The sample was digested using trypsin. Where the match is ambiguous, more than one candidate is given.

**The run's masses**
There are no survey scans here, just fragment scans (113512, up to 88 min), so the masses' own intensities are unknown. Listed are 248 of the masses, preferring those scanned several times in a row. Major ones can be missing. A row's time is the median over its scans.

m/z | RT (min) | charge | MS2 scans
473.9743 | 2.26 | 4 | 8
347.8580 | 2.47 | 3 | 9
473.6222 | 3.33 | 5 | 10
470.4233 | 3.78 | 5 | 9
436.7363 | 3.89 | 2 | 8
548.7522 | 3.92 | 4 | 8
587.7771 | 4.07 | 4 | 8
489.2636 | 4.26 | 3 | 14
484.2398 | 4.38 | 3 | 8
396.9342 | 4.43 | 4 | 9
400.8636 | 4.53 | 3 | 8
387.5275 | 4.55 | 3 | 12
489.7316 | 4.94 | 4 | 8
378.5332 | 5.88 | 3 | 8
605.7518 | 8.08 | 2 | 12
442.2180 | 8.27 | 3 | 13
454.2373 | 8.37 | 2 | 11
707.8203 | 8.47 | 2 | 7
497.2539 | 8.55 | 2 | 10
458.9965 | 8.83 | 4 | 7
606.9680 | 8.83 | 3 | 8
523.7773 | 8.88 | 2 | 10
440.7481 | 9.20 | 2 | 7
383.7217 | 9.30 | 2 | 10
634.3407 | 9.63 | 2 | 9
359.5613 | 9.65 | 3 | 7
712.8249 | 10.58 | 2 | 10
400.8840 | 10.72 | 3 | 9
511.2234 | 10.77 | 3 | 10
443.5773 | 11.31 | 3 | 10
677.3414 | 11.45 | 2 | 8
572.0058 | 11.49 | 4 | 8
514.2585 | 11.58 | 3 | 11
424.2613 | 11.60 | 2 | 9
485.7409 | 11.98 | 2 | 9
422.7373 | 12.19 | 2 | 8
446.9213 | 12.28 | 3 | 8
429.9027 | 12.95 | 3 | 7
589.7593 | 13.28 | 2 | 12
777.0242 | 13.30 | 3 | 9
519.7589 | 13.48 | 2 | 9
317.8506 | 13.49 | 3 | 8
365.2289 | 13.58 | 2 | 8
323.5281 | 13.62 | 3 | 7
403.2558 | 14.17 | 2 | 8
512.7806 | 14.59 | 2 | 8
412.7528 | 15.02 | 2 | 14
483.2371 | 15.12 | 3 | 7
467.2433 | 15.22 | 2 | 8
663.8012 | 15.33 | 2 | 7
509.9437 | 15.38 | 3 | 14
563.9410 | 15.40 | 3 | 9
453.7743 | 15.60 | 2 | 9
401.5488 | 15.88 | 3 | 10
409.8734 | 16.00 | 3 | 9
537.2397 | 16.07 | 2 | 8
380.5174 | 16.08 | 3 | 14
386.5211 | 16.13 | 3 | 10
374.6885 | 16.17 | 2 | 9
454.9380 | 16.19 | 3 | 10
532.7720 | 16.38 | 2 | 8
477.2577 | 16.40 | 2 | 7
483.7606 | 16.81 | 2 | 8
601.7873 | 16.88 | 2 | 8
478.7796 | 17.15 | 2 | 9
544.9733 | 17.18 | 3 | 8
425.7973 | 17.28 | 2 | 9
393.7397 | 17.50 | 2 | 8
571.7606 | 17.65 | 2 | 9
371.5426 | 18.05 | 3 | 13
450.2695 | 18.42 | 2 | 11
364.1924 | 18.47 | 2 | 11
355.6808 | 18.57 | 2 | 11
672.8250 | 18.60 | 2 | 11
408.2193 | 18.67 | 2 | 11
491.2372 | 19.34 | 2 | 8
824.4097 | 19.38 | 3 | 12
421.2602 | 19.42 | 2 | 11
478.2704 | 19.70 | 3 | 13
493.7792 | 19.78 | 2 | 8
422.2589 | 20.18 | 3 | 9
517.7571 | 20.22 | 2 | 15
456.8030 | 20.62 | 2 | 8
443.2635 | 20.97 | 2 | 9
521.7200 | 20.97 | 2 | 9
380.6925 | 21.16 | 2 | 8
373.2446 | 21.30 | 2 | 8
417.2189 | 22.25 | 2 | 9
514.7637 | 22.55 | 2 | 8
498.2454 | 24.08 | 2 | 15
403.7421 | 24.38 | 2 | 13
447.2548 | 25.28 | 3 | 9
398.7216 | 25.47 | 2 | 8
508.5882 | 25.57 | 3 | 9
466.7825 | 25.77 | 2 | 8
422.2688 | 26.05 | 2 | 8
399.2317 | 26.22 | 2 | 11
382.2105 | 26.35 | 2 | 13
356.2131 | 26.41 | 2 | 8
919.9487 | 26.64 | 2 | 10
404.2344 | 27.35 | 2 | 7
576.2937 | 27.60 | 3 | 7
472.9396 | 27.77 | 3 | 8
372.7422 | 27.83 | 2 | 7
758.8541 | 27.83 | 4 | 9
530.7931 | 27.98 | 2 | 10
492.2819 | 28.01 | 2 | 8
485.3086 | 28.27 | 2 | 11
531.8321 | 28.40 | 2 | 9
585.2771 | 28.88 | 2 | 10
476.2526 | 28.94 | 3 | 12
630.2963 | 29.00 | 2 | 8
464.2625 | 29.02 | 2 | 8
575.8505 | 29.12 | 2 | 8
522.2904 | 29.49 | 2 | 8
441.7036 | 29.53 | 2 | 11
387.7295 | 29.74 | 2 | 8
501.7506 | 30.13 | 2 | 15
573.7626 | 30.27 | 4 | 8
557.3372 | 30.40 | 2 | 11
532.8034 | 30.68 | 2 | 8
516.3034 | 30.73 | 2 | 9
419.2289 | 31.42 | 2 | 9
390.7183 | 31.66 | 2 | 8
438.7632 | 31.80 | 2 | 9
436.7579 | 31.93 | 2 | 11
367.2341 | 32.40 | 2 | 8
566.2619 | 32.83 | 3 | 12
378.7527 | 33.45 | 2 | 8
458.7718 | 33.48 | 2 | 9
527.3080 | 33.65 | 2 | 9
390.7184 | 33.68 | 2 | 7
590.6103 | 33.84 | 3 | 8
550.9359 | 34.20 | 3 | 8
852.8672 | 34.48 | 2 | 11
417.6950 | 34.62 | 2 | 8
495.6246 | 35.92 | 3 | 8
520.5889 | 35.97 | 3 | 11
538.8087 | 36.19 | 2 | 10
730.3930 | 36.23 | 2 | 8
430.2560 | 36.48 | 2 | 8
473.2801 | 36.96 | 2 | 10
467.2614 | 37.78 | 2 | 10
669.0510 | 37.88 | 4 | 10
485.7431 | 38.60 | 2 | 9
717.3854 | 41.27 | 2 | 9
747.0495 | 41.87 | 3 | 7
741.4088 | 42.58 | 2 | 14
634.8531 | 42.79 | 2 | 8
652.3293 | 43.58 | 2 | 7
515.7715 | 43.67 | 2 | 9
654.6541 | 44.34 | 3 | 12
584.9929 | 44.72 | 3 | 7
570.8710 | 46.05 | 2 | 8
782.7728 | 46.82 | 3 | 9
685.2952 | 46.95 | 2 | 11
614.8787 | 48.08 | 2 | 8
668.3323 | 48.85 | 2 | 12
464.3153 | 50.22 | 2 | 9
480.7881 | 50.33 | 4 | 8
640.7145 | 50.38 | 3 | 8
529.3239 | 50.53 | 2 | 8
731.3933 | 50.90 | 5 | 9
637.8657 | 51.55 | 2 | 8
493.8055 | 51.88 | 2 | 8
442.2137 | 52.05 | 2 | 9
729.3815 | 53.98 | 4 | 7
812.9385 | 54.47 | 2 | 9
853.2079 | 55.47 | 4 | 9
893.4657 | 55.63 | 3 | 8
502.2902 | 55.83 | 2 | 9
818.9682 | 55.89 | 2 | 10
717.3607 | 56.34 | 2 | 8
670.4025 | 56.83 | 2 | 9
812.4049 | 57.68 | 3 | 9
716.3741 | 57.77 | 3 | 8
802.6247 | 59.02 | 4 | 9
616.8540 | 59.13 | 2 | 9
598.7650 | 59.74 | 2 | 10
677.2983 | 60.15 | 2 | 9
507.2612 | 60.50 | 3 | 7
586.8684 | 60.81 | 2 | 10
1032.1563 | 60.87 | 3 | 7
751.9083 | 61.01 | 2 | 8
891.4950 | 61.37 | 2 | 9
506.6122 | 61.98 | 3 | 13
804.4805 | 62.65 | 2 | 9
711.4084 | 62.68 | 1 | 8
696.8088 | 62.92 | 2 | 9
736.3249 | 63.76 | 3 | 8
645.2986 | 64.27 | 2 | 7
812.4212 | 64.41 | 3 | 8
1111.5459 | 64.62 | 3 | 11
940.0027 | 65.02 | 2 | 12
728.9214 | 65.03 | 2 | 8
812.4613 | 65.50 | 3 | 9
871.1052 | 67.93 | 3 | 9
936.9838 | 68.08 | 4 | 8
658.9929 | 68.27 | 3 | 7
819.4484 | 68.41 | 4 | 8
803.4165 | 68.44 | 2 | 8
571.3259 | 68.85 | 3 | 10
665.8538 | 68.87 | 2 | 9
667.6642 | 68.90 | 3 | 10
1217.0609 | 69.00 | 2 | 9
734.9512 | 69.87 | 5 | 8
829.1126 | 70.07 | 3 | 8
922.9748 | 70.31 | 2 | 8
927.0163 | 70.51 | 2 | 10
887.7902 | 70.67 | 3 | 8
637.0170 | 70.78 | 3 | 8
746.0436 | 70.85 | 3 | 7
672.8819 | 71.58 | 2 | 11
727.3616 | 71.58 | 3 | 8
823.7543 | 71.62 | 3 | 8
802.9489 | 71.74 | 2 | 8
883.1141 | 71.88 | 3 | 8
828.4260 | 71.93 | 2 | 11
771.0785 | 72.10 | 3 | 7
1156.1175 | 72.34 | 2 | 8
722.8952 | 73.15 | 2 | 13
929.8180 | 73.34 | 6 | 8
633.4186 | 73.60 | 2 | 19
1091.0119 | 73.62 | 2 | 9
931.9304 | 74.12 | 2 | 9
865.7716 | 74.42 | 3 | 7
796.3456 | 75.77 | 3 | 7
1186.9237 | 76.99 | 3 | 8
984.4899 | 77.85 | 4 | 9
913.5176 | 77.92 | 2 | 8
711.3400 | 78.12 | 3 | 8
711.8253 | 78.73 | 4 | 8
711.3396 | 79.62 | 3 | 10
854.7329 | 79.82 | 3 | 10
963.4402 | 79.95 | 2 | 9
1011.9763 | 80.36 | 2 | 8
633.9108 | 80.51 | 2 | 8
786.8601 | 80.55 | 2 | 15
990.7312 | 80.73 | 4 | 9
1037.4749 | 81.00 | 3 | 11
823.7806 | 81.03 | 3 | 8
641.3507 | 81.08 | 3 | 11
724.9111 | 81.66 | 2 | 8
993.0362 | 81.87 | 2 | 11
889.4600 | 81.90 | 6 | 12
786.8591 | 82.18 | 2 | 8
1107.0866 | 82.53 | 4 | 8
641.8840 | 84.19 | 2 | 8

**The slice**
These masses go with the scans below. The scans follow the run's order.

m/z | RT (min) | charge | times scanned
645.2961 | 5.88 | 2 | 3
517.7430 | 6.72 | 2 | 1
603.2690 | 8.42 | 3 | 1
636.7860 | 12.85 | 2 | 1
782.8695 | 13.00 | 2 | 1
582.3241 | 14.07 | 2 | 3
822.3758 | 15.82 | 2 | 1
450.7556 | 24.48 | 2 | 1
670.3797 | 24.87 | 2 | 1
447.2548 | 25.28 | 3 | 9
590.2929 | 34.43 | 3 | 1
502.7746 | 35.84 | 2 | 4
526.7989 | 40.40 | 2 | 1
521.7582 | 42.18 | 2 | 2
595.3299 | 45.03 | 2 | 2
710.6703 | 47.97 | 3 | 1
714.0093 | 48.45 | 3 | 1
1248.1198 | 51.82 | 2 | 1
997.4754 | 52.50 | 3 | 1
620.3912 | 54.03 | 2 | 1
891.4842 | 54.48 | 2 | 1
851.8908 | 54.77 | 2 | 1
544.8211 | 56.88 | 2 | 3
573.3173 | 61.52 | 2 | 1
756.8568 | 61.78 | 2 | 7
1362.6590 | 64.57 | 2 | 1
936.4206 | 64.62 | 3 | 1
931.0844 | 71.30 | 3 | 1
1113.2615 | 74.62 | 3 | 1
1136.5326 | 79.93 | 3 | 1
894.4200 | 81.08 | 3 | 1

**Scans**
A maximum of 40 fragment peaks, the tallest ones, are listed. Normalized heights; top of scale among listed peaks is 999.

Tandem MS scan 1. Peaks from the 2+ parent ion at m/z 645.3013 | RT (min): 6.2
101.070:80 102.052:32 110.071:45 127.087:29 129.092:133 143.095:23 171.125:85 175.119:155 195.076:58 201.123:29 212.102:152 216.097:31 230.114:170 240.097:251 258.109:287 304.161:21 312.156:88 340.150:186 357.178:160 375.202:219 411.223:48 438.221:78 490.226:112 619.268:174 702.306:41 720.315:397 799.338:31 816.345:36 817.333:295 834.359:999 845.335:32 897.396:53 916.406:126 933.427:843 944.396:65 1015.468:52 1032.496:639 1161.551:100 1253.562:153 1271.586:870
Ions assigned:
- y1+ +R, 175.119
- y2+ +E, 304.161
- y3+ +A, 375.202
- y4+ +D, 490.226
- y5+ +E, 619.268
- y6+ +T, 720.315
- y7+ +N, 834.359
- y8+ +V, 933.427
- y9+ +V, 1032.496
- b2+ +QE, 258.109
- b3+ +V, 357.178
- y6-H2O+, 702.306
- y7-H2O+, 816.345
- y7-NH3+, 817.333
- y8-NH3+, 916.406
- y9-NH3+, 1015.468
- b2-H2O+, 240.097
- b3-NH3+, 340.150
- b8-H2O+, 897.396
- a1+, 101.070
- a2+, 230.114
- int(NT), 216.097
Peptide call: QEVVNTEDAER (secure)

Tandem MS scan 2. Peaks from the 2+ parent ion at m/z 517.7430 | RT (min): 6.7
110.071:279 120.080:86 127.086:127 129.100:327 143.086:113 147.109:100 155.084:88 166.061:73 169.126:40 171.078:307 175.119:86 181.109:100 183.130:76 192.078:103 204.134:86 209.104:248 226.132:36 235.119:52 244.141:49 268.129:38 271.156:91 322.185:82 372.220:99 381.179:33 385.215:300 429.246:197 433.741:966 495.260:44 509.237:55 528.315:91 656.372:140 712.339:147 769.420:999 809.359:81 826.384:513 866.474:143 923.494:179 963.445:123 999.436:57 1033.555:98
Ions assigned:
- y1+ +R, 175.119
- y2+ +F, 322.185
- y5+ +FNE, 712.339
- y6+ +N, 826.384
- y7+ +H, 963.445
- b2+ +AH, 209.104
- y6-NH3+, 809.359
- a2+, 181.109
- p-NH3++, 509.237
- immonium H, 110.071
- immonium F, 120.080
Peptide call: AHNFNEFR (secure)

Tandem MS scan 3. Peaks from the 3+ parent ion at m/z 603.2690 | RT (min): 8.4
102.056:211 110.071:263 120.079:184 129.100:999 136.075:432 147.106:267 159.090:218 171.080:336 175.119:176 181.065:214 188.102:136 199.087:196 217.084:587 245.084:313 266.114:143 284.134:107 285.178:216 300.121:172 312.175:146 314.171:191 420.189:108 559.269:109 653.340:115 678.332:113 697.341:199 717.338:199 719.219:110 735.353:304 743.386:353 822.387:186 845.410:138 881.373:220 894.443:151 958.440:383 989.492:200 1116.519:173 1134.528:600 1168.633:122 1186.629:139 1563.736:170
Ions assigned:
- y6+, 678.332
- y7+ +G, 735.353
- y8+ +S, 822.387
- y11+ +PNT, 1134.528
- y14+ +DWK, 1563.736
- y5-H2O+, 559.269
- y7-H2O+, 717.338
- y11-H2O+, 1116.519
- a2+, 217.084
- immonium E, 102.056
- immonium W, 159.090
Peptide call: DEDWKPNTSGTSDVEK (probable)

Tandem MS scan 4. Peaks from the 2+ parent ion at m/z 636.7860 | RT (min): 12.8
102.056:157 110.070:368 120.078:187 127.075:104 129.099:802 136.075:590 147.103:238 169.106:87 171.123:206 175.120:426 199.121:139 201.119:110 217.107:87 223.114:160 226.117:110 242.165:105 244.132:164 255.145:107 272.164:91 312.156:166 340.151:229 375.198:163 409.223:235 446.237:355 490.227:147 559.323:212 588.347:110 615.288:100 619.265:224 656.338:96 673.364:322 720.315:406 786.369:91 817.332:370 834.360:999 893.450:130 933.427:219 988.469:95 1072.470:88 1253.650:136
Relative to scan 1, this peptide measures about 17.03 Da lighter. Shared peaks include scan 1's y1+, y3+, y4+, y5+, y6+, y7+ and y8+. Shifted by that mass: that scan's b3+ to 340.151.
Ions assigned:
- y1+ +R, 175.120
- y3+ +AE, 375.198
- y4+ +D, 490.227
- y5+ +E, 619.265
- y6+ +T, 720.315
- y7+ +N, 834.360
- y8+ +V, 933.427
- b3+ +(-17.03)-QEV, 340.151
- y7-NH3+, 817.332
- a3+, 312.156
- immonium E, 102.056
Peptide call: (-17.03)-QEVVNTEDAER (secure)

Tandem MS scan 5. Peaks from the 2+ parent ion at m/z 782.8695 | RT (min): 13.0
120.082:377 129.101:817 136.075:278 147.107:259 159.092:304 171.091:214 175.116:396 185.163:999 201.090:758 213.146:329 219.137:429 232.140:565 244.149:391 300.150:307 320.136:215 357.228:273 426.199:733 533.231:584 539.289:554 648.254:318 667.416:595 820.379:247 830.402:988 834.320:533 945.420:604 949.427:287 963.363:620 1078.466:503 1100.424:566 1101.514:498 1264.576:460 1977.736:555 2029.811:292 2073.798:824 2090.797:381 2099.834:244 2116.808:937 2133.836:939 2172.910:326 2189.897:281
Ions assigned:
- y8+, 830.402
- y9+ +D, 945.420
- y11+ +GV, 1101.514
- y12+ +Y, 1264.576
- b2+ +AE, 201.090
- b3+ +V, 300.150
- y1-H2O+, 129.101
- immonium Y, 136.075
Peptide call: AEVYGVDPTNAQGDK at M+1 (probable)

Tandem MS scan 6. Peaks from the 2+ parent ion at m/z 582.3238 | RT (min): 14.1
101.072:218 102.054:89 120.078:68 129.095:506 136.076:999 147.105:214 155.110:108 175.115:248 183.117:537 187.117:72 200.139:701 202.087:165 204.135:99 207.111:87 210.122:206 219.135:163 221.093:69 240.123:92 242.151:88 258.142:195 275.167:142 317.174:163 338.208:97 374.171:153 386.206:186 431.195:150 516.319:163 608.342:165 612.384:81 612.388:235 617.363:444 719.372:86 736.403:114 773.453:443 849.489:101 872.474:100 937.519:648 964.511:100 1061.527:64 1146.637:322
Ions assigned:
- y2+ +GK, 204.135
- y3+ +A, 275.167
- y8+, 736.403
- y9+ +I, 849.489
- b8+, 719.372
- y3-NH3+, 258.142
- immonium Y, 136.076
Peptide call: TAAAIAYGLGAGK (uncertain)

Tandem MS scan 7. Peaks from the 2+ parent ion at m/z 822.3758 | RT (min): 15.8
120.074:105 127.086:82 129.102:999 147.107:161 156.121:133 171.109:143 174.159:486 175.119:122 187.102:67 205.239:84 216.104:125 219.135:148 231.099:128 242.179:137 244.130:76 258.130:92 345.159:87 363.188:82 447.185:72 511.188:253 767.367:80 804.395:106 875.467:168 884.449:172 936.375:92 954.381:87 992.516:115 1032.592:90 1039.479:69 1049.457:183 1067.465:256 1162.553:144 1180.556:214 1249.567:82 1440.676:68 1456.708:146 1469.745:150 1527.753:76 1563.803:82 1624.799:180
Ions assigned: nothing assigned
Peptide call: no reliable match

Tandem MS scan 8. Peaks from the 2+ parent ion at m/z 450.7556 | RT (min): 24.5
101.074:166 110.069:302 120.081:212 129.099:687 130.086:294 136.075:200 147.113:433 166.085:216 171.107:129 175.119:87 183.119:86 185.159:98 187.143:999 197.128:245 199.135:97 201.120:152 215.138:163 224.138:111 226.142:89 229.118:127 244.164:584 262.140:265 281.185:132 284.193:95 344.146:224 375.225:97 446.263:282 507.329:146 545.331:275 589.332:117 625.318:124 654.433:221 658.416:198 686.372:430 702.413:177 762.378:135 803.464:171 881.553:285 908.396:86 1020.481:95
Ions assigned:
- y1+ +K, 147.113
- y2+ +P, 244.164
- y6+, 686.372
- b2+ +TL, 215.138
- y1-NH3+, 130.086
- b2-H2O+, 197.128
- a2+, 187.143
- int(DID), 344.146
Peptide call: TLDIDVPK (probable)

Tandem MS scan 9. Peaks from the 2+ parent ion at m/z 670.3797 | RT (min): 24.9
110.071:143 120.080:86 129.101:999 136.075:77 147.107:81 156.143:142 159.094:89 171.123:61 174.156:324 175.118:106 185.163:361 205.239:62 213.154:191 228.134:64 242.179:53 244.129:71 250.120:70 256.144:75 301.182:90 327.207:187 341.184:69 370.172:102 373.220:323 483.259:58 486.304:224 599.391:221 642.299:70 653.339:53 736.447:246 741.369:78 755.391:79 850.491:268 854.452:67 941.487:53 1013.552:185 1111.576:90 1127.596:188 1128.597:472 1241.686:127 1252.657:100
Ions assigned:
- y1+ +R, 175.118
- y3+ +PT, 373.220
- y4+ +L, 486.304
- y5+ +L, 599.391
- y6+ +H, 736.447
- y7+ +N, 850.491
- y8+ +Y, 1013.552
- y9+ +N, 1127.596
- b3+ +VIN, 327.207
- b6+ +YNH, 741.369
- b7+ +L, 854.452
- a2+, 185.163
- int(IN), 228.134
- immonium H, 110.071
- immonium Y, 136.075
Peptide call: VINYNHLLPTR (secure)

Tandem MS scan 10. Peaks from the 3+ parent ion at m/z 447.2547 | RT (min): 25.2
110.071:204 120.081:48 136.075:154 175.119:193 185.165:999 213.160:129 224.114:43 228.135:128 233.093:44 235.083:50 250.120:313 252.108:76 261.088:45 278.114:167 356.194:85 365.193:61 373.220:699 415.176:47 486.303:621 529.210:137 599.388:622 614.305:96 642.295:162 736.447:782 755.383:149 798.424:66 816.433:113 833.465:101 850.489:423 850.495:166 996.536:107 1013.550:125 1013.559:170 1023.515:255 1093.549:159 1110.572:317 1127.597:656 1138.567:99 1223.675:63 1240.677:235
Same neutral mass as scan 9, at another charge and at about the same time. Recurring here: that scan's y1+, y3+, y4+, y5+, y6+, y7+, y8+ and y9+.
Ions assigned:
- y1+ +R, 175.119
- y3+ +PT, 373.220
- y4+ +L, 486.303
- y5+ +L, 599.388
- y6+ +H, 736.447
- y7+ +N, 850.489
- y8+ +Y, 1013.550
- y9+ +N, 1127.597
- y10+ +I, 1240.677
- b2+ +VI, 213.160
- y3-NH3+, 356.194
- y7-NH3+, 833.465
- y9-NH3+, 1110.572
- a2+, 185.165
- int(NH-CO), 224.114
- int(IN), 228.135
- int(NY-CO), 250.120
- int(NH), 252.108
- int(NY), 278.114
- int(NHL), 365.193
- int(YNH), 415.176
- immonium H, 110.071
- immonium Y, 136.075
Peptide call: VINYNHLLPTR (secure)

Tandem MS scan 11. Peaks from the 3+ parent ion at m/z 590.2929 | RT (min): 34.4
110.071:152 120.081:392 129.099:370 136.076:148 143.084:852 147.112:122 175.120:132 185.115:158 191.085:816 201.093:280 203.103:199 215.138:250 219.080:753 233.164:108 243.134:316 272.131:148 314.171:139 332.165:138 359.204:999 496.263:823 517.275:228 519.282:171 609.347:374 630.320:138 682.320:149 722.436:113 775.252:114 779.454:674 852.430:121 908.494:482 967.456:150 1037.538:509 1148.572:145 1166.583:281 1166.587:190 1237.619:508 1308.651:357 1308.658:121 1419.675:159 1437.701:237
Ions assigned:
- y1+ +R, 175.120
- y3+ +PS, 359.204
- y4+ +H, 496.263
- y5+ +I, 609.347
- y6+ +L, 722.436
- y7+ +G, 779.454
- y8+ +E, 908.494
- y9+ +E, 1037.538
- y10+ +E, 1166.583
- y11+ +A, 1237.619
- y12+ +A, 1308.651
- y13+ +E, 1437.701
- b2+ +SM, 219.080
- b3+ +I, 332.165
- y10-H2O+, 1148.572
- y13-H2O+, 1419.675
- a2+, 191.085
- int(IE-CO), 215.138
- int(IE), 243.134
- int(IEA), 314.171
- immonium H, 110.071
Peptide call: SMIEAAEEEGLIHPSR (favoured); alternatively SMIEAAEEEGIIHPSR (outside chance)

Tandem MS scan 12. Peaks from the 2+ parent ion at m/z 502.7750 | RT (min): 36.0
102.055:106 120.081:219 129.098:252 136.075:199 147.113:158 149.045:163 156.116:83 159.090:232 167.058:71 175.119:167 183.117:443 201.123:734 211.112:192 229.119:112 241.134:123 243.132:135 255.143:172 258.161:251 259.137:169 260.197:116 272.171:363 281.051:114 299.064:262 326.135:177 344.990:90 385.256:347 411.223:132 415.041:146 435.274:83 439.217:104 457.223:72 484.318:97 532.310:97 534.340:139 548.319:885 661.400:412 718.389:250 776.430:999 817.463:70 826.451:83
Ions assigned:
- y1+ +R, 175.119
- y2+ +P, 272.171
- y3+ +L, 385.256
- y4+ +Y, 548.319
- y5+ +L, 661.400
- y6+ +D, 776.430
- b2+ +EV, 229.119
- y2-NH3+, 255.143
- b3-H2O+, 326.135
- b4-H2O+, 439.217
- a1+, 102.055
- a2+, 201.123
- immonium Y, 136.075
Peptide call: EVDLYLPR (secure)

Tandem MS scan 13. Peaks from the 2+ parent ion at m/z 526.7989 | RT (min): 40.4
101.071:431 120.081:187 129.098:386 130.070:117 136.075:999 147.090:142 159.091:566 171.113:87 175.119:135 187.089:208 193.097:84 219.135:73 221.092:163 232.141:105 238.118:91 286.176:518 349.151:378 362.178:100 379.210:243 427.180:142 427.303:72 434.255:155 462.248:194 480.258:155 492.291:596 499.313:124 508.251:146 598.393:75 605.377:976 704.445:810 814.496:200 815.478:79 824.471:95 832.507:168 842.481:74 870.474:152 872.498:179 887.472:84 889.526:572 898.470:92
Ions assigned:
- y1+ +R, 175.119
- y2+ +G, 232.141
- y3+ +F, 379.210
- y4+ +L, 492.291
- y5+ +I, 605.377
- y6+ +V, 704.445
- y7+ +Q, 832.507
- y8+ +G, 889.526
- b2+ +YG, 221.092
- b3+ +Q, 349.151
- y7-NH3+, 815.478
- y8-NH3+, 872.498
- a2+, 193.097
- immonium Q, 101.071
- immonium F, 120.081
- immonium Y, 136.075
Peptide call: YGQVILFGR (secure)

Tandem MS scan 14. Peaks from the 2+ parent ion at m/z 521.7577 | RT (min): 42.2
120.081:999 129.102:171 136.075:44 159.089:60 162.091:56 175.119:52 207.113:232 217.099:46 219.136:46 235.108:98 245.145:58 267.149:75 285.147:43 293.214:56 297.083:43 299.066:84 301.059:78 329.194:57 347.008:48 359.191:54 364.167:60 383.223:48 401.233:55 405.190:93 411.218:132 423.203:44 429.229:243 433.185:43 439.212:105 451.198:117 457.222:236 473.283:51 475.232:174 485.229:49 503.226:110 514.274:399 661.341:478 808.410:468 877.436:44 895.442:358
Ions assigned:
- y1+ +R, 175.119
- y3+ +GP, 329.194
- y5+ +GQ, 514.274
- y6+ +F, 661.341
- y7+ +F, 808.410
- y8+ +S, 895.442
- b2+ +FS, 235.108
- y8-H2O+, 877.436
- b2-H2O+, 217.099
- b3-H2O+, 364.167
- a2+, 207.113
- immonium F, 120.081
Peptide call: FSFFGQGPR (secure)

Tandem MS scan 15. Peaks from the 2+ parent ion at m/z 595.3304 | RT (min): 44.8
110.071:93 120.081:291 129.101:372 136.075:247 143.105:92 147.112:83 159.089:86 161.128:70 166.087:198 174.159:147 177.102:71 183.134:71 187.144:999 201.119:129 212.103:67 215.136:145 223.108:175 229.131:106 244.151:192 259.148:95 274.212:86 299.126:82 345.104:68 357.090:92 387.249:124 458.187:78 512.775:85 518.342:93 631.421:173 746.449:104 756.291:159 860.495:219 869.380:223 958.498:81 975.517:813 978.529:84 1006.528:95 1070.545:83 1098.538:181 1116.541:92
Ions assigned: nothing assigned
Peptide call: unidentified

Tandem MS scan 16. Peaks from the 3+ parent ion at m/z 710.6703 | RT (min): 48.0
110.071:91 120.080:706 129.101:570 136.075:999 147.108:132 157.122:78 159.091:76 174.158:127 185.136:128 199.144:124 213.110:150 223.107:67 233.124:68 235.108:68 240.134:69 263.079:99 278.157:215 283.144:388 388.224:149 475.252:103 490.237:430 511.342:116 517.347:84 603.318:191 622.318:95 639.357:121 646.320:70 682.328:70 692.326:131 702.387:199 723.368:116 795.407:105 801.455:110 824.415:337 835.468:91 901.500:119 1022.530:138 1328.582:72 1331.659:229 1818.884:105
Ions assigned:
- y2+ +MK, 278.157
- y4+ +PD, 490.237
- y5+ +L, 603.318
- y6+ +V, 702.387
- y7+ +V, 801.455
- y12+, 1331.659
- y16+, 1818.884
- y1-H2O+, 129.101
- a2+, 283.144
- int(VV), 199.144
- immonium F, 120.080
- immonium Y, 136.075
Peptide call: YFDDEKPNDGFVVLPDMK at M+1 (probable)

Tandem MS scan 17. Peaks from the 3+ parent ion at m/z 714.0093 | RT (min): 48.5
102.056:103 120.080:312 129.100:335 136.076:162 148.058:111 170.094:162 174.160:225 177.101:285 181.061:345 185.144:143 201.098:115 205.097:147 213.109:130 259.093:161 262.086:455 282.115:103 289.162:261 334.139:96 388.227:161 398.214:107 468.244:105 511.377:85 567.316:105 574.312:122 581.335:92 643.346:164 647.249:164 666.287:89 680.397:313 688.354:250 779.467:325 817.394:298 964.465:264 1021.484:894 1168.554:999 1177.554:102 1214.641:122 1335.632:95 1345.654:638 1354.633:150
Ions assigned:
- y3+ +HNK, 398.214
- y9+, 1177.554
- y11+ +PA, 1345.654
- b2+ +GF, 205.097
- b3+ +E, 334.139
- a2+, 177.101
- immonium E, 102.056
- immonium F, 120.080
- immonium Y, 136.076
Peptide call: GFEAVAGYPADEFQFIHNK (probable)

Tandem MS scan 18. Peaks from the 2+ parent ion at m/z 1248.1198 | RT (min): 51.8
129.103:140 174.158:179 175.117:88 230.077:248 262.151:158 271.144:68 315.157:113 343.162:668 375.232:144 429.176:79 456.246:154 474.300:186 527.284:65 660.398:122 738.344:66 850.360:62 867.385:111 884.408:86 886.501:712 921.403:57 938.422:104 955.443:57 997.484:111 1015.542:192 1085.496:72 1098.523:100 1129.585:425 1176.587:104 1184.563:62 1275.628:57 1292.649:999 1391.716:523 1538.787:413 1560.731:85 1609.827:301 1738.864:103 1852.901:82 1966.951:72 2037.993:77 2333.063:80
Ions assigned:
- y1+ +R, 175.117
- y2+ +S, 262.151
- y3+ +I, 375.232
- y4+ +V, 474.300
- y6+ +SV, 660.398
- y8+ +PE, 886.501
- y9+ +E, 1015.542
- y10+ +N, 1129.585
- y11+ +Y, 1292.649
- y12+ +V, 1391.716
- y13+ +F, 1538.787
- y14+ +A, 1609.827
- y15+ +E, 1738.864
- y16+ +N, 1852.901
- y17+ +N, 1966.951
- y18+ +A, 2037.993
- b2+ +ND, 230.077
- b3+ +L, 343.162
- b4+ +I, 456.246
- b5+ +A, 527.284
- b8+ +NNE, 884.408
- b9+ +A, 955.443
- y11-NH3+, 1275.628
- b7-NH3+, 738.344
- b8-NH3+, 867.385
- b9-NH3+, 938.422
- b10-NH3+, 1085.496
- b11-NH3+, 1184.563
- int(ANNE), 429.176
Peptide call: NDLIANNEAFVYNEPESVVISR at M+2 (secure)

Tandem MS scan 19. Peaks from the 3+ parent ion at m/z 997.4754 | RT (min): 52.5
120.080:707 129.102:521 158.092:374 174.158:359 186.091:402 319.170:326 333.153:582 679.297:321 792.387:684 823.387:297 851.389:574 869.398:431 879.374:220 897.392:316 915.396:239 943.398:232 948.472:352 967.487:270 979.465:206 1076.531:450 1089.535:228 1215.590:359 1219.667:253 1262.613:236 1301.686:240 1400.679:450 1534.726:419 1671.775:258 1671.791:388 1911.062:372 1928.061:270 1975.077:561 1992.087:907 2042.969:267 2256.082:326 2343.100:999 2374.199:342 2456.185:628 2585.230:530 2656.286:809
Ions assigned:
- y3+ +GSR, 319.170
- y7+, 679.297
- y8+ +I, 792.387
- y10+ +GV, 948.472
- y12+ +GA, 1076.531
- y13+ +W, 1262.613
- y17+, 1534.726
- y18+ +H, 1671.791
- y21+ +EEI, 2042.969
- y23+ +NV, 2256.082
- y24+ +S, 2343.100
- y25+ +L, 2456.185
- y26+ +E, 2585.230
- y27+ +A, 2656.286
- b2+ +NA, 186.091
- b3+ +F, 333.153
- a2+, 158.092
- immonium F, 120.080
Peptide call: NAFAELSNVEEIHGGSAWGAGVIASSDGSR at M+2 (secure)

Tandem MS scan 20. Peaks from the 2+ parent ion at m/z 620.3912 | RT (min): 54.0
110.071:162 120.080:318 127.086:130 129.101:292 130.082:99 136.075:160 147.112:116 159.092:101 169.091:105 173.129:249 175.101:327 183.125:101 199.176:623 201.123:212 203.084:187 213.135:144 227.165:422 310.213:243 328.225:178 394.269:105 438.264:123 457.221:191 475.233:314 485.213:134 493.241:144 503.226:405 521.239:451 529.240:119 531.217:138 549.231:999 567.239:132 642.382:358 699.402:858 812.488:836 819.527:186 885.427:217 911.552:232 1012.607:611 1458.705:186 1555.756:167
Ions assigned:
- y1+ +K, 147.112
- y6+, 642.382
- y7+ +G, 699.402
- y8+ +I, 812.488
- y9+ +V, 911.552
- y10+ +T, 1012.607
- b3+ +ILT, 328.225
- y1-H2O+, 129.101
- b3-H2O+, 310.213
Peptide call: ILTVIGPGLLDK at M+1 (secure)

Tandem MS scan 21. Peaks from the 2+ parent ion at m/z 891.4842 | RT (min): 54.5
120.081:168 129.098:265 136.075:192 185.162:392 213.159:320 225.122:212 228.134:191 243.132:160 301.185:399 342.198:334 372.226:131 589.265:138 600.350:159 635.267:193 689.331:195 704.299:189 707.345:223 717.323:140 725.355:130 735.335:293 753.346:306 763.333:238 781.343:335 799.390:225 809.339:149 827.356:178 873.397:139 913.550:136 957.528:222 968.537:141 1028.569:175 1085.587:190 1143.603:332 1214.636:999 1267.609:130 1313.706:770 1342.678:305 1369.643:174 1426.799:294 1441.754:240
Ions assigned:
- y5+, 600.350
- y8+ +LTV, 913.550
- y9+ +D, 1028.569
- y10+ +D, 1143.603
- y11+ +A, 1214.636
- y12+ +V, 1313.706
- y13+ +I, 1426.799
- b3+ +AGV, 228.134
Peptide call: AGVQIVADDLTVTNPLR (probable)

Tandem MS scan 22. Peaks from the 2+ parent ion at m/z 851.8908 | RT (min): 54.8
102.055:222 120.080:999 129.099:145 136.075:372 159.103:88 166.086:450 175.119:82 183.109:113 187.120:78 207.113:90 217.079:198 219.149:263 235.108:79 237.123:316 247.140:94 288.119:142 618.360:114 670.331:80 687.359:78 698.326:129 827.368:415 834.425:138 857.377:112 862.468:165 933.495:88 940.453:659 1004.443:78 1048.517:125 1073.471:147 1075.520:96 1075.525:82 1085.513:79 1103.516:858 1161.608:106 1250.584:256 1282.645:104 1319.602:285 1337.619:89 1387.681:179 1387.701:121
Ions assigned:
- y1+ +F, 166.086
- y2+ +A, 237.123
- b6+, 698.326
- b7+ +E, 827.368
- b8+ +L, 940.453
- b9+ +Y, 1103.516
- b10+ +F, 1250.584
- b11+ +S, 1337.619
- b9-H2O+, 1085.513
- b11-H2O+, 1319.602
- a2+, 219.149
- a6+, 670.331
- a9+, 1075.520
- int(FS-CO), 207.113
- int(FS), 235.108
- int(SEA), 288.119
- immonium E, 102.055
- immonium F, 120.080
- immonium Y, 136.075
Peptide call: FVQDAHELYFSEAF (secure)

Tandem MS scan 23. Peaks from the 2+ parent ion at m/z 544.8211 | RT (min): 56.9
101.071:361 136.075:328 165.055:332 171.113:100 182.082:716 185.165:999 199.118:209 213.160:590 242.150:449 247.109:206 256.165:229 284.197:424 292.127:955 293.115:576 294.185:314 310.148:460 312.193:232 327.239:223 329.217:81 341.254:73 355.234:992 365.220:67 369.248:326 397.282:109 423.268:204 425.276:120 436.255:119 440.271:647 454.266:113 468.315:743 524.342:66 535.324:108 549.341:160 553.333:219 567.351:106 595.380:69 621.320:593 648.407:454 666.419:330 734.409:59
Ions assigned:
- y2+ +FK, 294.185
- y3+ +A, 365.220
- y4+ +A, 436.255
- y5+ +L, 549.341
Peptide call: LDPITLAAFK (uncertain)

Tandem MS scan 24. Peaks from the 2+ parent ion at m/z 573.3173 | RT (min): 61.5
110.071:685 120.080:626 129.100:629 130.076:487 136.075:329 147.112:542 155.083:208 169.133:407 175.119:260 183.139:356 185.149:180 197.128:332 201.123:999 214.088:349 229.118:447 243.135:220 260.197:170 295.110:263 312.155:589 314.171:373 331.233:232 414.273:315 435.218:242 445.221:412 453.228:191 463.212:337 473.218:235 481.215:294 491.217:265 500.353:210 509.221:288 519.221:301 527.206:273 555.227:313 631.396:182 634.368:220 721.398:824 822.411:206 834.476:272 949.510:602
Ions assigned:
- y1+ +R, 175.119
- y6+, 634.368
- y7+ +S, 721.398
- y8+ +I, 834.476
- y9+ +D, 949.510
- b2+ +(+26.02)-VA, 197.128
- b3+ +D, 312.155
- a2+, 169.133
- immonium F, 120.080
Peptide call: (+26.02)-VADISLAAFGR (favoured)

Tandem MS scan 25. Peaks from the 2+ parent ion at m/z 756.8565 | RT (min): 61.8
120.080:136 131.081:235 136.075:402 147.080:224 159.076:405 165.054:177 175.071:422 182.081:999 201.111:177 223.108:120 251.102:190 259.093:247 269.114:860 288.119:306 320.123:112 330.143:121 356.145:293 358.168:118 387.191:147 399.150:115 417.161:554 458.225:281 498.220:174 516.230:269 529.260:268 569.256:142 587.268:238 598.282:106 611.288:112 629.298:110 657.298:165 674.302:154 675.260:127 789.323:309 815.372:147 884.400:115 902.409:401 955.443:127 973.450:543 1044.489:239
Ions assigned:
- y1+ +Y, 182.081
- y2+ +S, 269.114
- y3+ +S, 356.145
- b2+ +SA, 159.076
- b3+ +E, 288.119
- b4+ +E, 417.161
- b5+ +V, 516.230
- b6+ +A, 587.268
- b7+ +S, 674.302
- b8+ +D, 789.323
- b9+ +I, 902.409
- b10+ +A, 973.450
- b11+ +A, 1044.489
- y2-H2O+, 251.102
- b4-H2O+, 399.150
- b5-H2O+, 498.220
- b6-H2O+, 569.256
- b9-H2O+, 884.400
- b10-H2O+, 955.443
- a2+, 131.081
- int(SS), 175.071
- int(EE), 259.093
- int(EVAS), 387.191
- immonium Y, 136.075
Peptide call: SAEEVASDIAALSSY (secure)

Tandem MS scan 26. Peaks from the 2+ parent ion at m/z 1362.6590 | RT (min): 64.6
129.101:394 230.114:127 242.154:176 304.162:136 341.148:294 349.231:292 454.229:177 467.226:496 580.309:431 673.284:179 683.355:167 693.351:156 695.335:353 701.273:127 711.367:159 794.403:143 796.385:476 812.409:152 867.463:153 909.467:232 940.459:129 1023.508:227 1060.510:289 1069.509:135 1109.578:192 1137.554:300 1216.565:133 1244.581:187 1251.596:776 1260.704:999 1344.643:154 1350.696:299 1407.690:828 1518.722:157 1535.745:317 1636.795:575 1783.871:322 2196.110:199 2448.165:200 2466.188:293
Ions assigned:
- y2+ +ER, 304.162
- y3+ +Y, 467.226
- y4+ +I, 580.309
- y5+ +D, 695.335
- y6+ +T, 796.385
- y7+ +L, 909.467
- y8+ +N, 1023.508
- y9+ +N, 1137.554
- y10+ +N, 1251.596
- y12+ +GV, 1407.690
- y13+ +Q, 1535.745
- y14+ +T, 1636.795
- y15+ +F, 1783.871
- y21+, 2466.188
- b7+, 711.367
- b8+ +T, 812.409
- y13-NH3+, 1518.722
- y21-H2O+, 2448.165
- b7-H2O+, 693.351
- b8-H2O+, 794.403
- int(TQ), 230.114
- int(PDQ), 341.148
- int(PDQL), 454.229
Peptide call: GLSPDQLTQFTQGVNNNLTDIYER at M+1 (favoured); alternatively GLSPDQLTQ(+0.98)FTQGVNNNLTDIYER (outside chance)

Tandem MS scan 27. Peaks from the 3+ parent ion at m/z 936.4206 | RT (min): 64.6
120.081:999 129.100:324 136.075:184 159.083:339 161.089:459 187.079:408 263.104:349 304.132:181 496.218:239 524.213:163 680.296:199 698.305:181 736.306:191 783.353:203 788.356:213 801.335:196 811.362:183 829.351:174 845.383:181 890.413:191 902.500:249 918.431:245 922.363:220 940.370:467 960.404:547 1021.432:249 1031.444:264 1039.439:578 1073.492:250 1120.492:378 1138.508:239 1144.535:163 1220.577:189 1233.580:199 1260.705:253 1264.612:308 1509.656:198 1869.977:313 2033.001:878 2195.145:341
Ions assigned:
- y11+, 1120.492
- y12+ +L, 1233.580
- b3+ +GVM(+15.99), 304.132
- b5+ +GY, 524.213
- b9+, 940.370
- b10+ +V, 1039.439
- b11+ +V, 1138.508
- b9-H2O+, 922.363
- b10-H2O+, 1021.432
- a5+, 496.218
- immonium F, 120.081
- immonium Y, 136.075
Peptide call: GVM(+15.99)GYTEDAVVSSDFLGDTHSSIFDAA (probable)

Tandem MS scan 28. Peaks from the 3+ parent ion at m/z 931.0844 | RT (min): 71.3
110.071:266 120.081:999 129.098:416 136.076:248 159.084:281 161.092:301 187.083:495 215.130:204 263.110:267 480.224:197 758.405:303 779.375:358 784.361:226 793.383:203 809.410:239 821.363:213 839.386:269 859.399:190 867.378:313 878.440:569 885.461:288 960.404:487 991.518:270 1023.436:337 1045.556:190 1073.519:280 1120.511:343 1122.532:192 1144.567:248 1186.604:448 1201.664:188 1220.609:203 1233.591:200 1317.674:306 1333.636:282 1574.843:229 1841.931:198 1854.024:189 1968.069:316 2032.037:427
Against scan 27, the neutral mass is about 16.01 Da lighter. Shared peaks include scan 27's y11+ and y12+. Moved by the same mass: that scan's b10+ to 1023.436.
Ions assigned:
- y2+ +AA, 161.092
- y11+, 1120.511
- y12+ +L, 1233.591
- b10+, 1023.436
- b11+ +V, 1122.532
- immonium H, 110.071
- immonium F, 120.081
- immonium Y, 136.076
Peptide call: GVMGYTEDAVVSSDFLGDTHSSIFDAA (uncertain)

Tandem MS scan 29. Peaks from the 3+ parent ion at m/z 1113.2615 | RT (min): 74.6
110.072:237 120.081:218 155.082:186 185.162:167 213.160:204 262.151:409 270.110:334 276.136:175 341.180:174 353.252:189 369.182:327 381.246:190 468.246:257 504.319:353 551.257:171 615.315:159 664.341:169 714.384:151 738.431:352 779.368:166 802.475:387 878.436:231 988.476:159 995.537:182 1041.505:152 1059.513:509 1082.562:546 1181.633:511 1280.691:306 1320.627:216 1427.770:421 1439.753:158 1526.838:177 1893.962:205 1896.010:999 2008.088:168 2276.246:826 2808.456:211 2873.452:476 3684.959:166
Ions assigned: nothing assigned
Peptide call: not identified

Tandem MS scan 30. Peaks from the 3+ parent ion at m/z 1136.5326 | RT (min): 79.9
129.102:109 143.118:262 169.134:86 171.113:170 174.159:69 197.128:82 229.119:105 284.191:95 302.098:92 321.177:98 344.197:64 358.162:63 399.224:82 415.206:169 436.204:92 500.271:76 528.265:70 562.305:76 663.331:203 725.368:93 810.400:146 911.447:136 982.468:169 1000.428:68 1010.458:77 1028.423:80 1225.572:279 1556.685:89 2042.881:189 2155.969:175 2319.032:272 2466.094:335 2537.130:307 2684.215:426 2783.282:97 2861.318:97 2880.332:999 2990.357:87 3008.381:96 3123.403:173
Ions assigned:
- y3+ +SSK, 321.177
- y4+ +D, 436.204
- y7+ +GGI, 663.331
- y8+ +F, 810.400
- y9+ +T, 911.447
- y13+, 1225.572
- y16+ +SED, 1556.685
- y21+, 2042.881
- y22+ +L, 2155.969
- y23+ +Y, 2319.032
- y24+ +F, 2466.094
- y25+ +A, 2537.130
- y26+ +F, 2684.215
- y27+ +V, 2783.282
- y28+ +P, 2880.332
- b2+ +GL, 171.113
- b4+ +LD, 399.224
- b5+ +E, 528.265
- y1-H2O+, 129.102
- a2+, 143.118
- a5+, 500.271
- int(PV-CO), 169.134
- int(PV), 197.128
- int(LD), 229.119
- int(DAD), 302.098
- int(PVF), 344.197
- int(LDE), 358.162
- int(PVFAF), 562.305
- int(PVFAFY), 725.368
Peptide call: GLLDEPVFAFYLGDADKSEDGGEATFGGIDSSK (secure)

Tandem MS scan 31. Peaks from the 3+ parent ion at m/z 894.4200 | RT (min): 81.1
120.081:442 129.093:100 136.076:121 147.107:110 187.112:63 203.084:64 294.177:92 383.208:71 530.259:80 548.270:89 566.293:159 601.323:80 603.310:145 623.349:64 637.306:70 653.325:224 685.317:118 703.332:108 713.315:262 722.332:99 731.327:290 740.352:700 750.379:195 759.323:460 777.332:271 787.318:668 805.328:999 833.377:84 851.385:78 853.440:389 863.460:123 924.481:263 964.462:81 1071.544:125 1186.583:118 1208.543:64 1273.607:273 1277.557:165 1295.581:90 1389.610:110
Ions assigned:
- y2+ +FK, 294.177
- y5+ +GSQ, 566.293
- y6+ +S, 653.325
- y7+ +S, 740.352
- y8+ +I, 853.440
- y9+ +A, 924.481
- y10+ +F, 1071.544
- y11+ +D, 1186.583
- y12+ +S, 1273.607
- y12++, 637.306
- b5+, 548.270
- b7+ +SS, 722.332
- b8+ +E, 851.385
- b9+ +L, 964.462
- b11+ +ED, 1208.543
- b12+ +S, 1295.581
- b5-H2O+, 530.259
- b8-H2O+, 833.377
- b12-H2O+, 1277.557
- immonium F, 120.081
Peptide call: ETLGFSSELEDSISDFAISSGSQFK (secure)

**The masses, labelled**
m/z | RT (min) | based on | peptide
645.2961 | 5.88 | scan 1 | QEVVNTEDAER
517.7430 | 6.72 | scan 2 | AHNFNEFR
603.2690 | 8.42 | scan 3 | DEDWKPNTSGTSDVEK
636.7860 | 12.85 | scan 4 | (-17.03)-QEVVNTEDAER
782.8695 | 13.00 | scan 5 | AEVYGVDPTNAQGDK at M+1
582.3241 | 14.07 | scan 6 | TAAAIAYGLGAGK (only a guess)
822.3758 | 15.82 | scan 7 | unknown
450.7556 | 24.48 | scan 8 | TLDIDVPK
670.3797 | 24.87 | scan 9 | VINYNHLLPTR
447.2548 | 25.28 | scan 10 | VINYNHLLPTR
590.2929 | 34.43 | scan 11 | SMIEAAEEEGLIHPSR (I or L uncertain)
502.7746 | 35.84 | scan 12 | EVDLYLPR
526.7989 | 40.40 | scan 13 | YGQVILFGR
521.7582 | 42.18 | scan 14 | FSFFGQGPR
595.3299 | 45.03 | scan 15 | unknown
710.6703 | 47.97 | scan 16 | YFDDEKPNDGFVVLPDMK at M+1
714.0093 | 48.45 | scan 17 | GFEAVAGYPADEFQFIHNK
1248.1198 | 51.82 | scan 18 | NDLIANNEAFVYNEPESVVISR at M+2
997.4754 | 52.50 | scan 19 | NAFAELSNVEEIHGGSAWGAGVIASSDGSR at M+2
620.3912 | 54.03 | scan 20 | ILTVIGPGLLDK at M+1
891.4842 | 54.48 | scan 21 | AGVQIVADDLTVTNPLR
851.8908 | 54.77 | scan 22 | FVQDAHELYFSEAF
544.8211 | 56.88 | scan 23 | LDPITLAAFK (only a guess)
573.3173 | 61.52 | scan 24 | (+26.02)-VADISLAAFGR (uncertain)
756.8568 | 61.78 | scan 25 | SAEEVASDIAALSSY
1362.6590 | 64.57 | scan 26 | GLSPDQLTQFTQGVNNNLTDIYER at M+1 (uncertain)
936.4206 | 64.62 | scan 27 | GVM(+15.99)GYTEDAVVSSDFLGDTHSSIFDAA
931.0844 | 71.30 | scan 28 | GVMGYTEDAVVSSDFLGDTHSSIFDAA (uncertain)
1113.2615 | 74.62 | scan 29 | unknown
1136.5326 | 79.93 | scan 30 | GLLDEPVFAFYLGDADKSEDGGEATFGGIDSSK
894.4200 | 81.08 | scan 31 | ETLGFSSELEDSISDFAISSGSQFK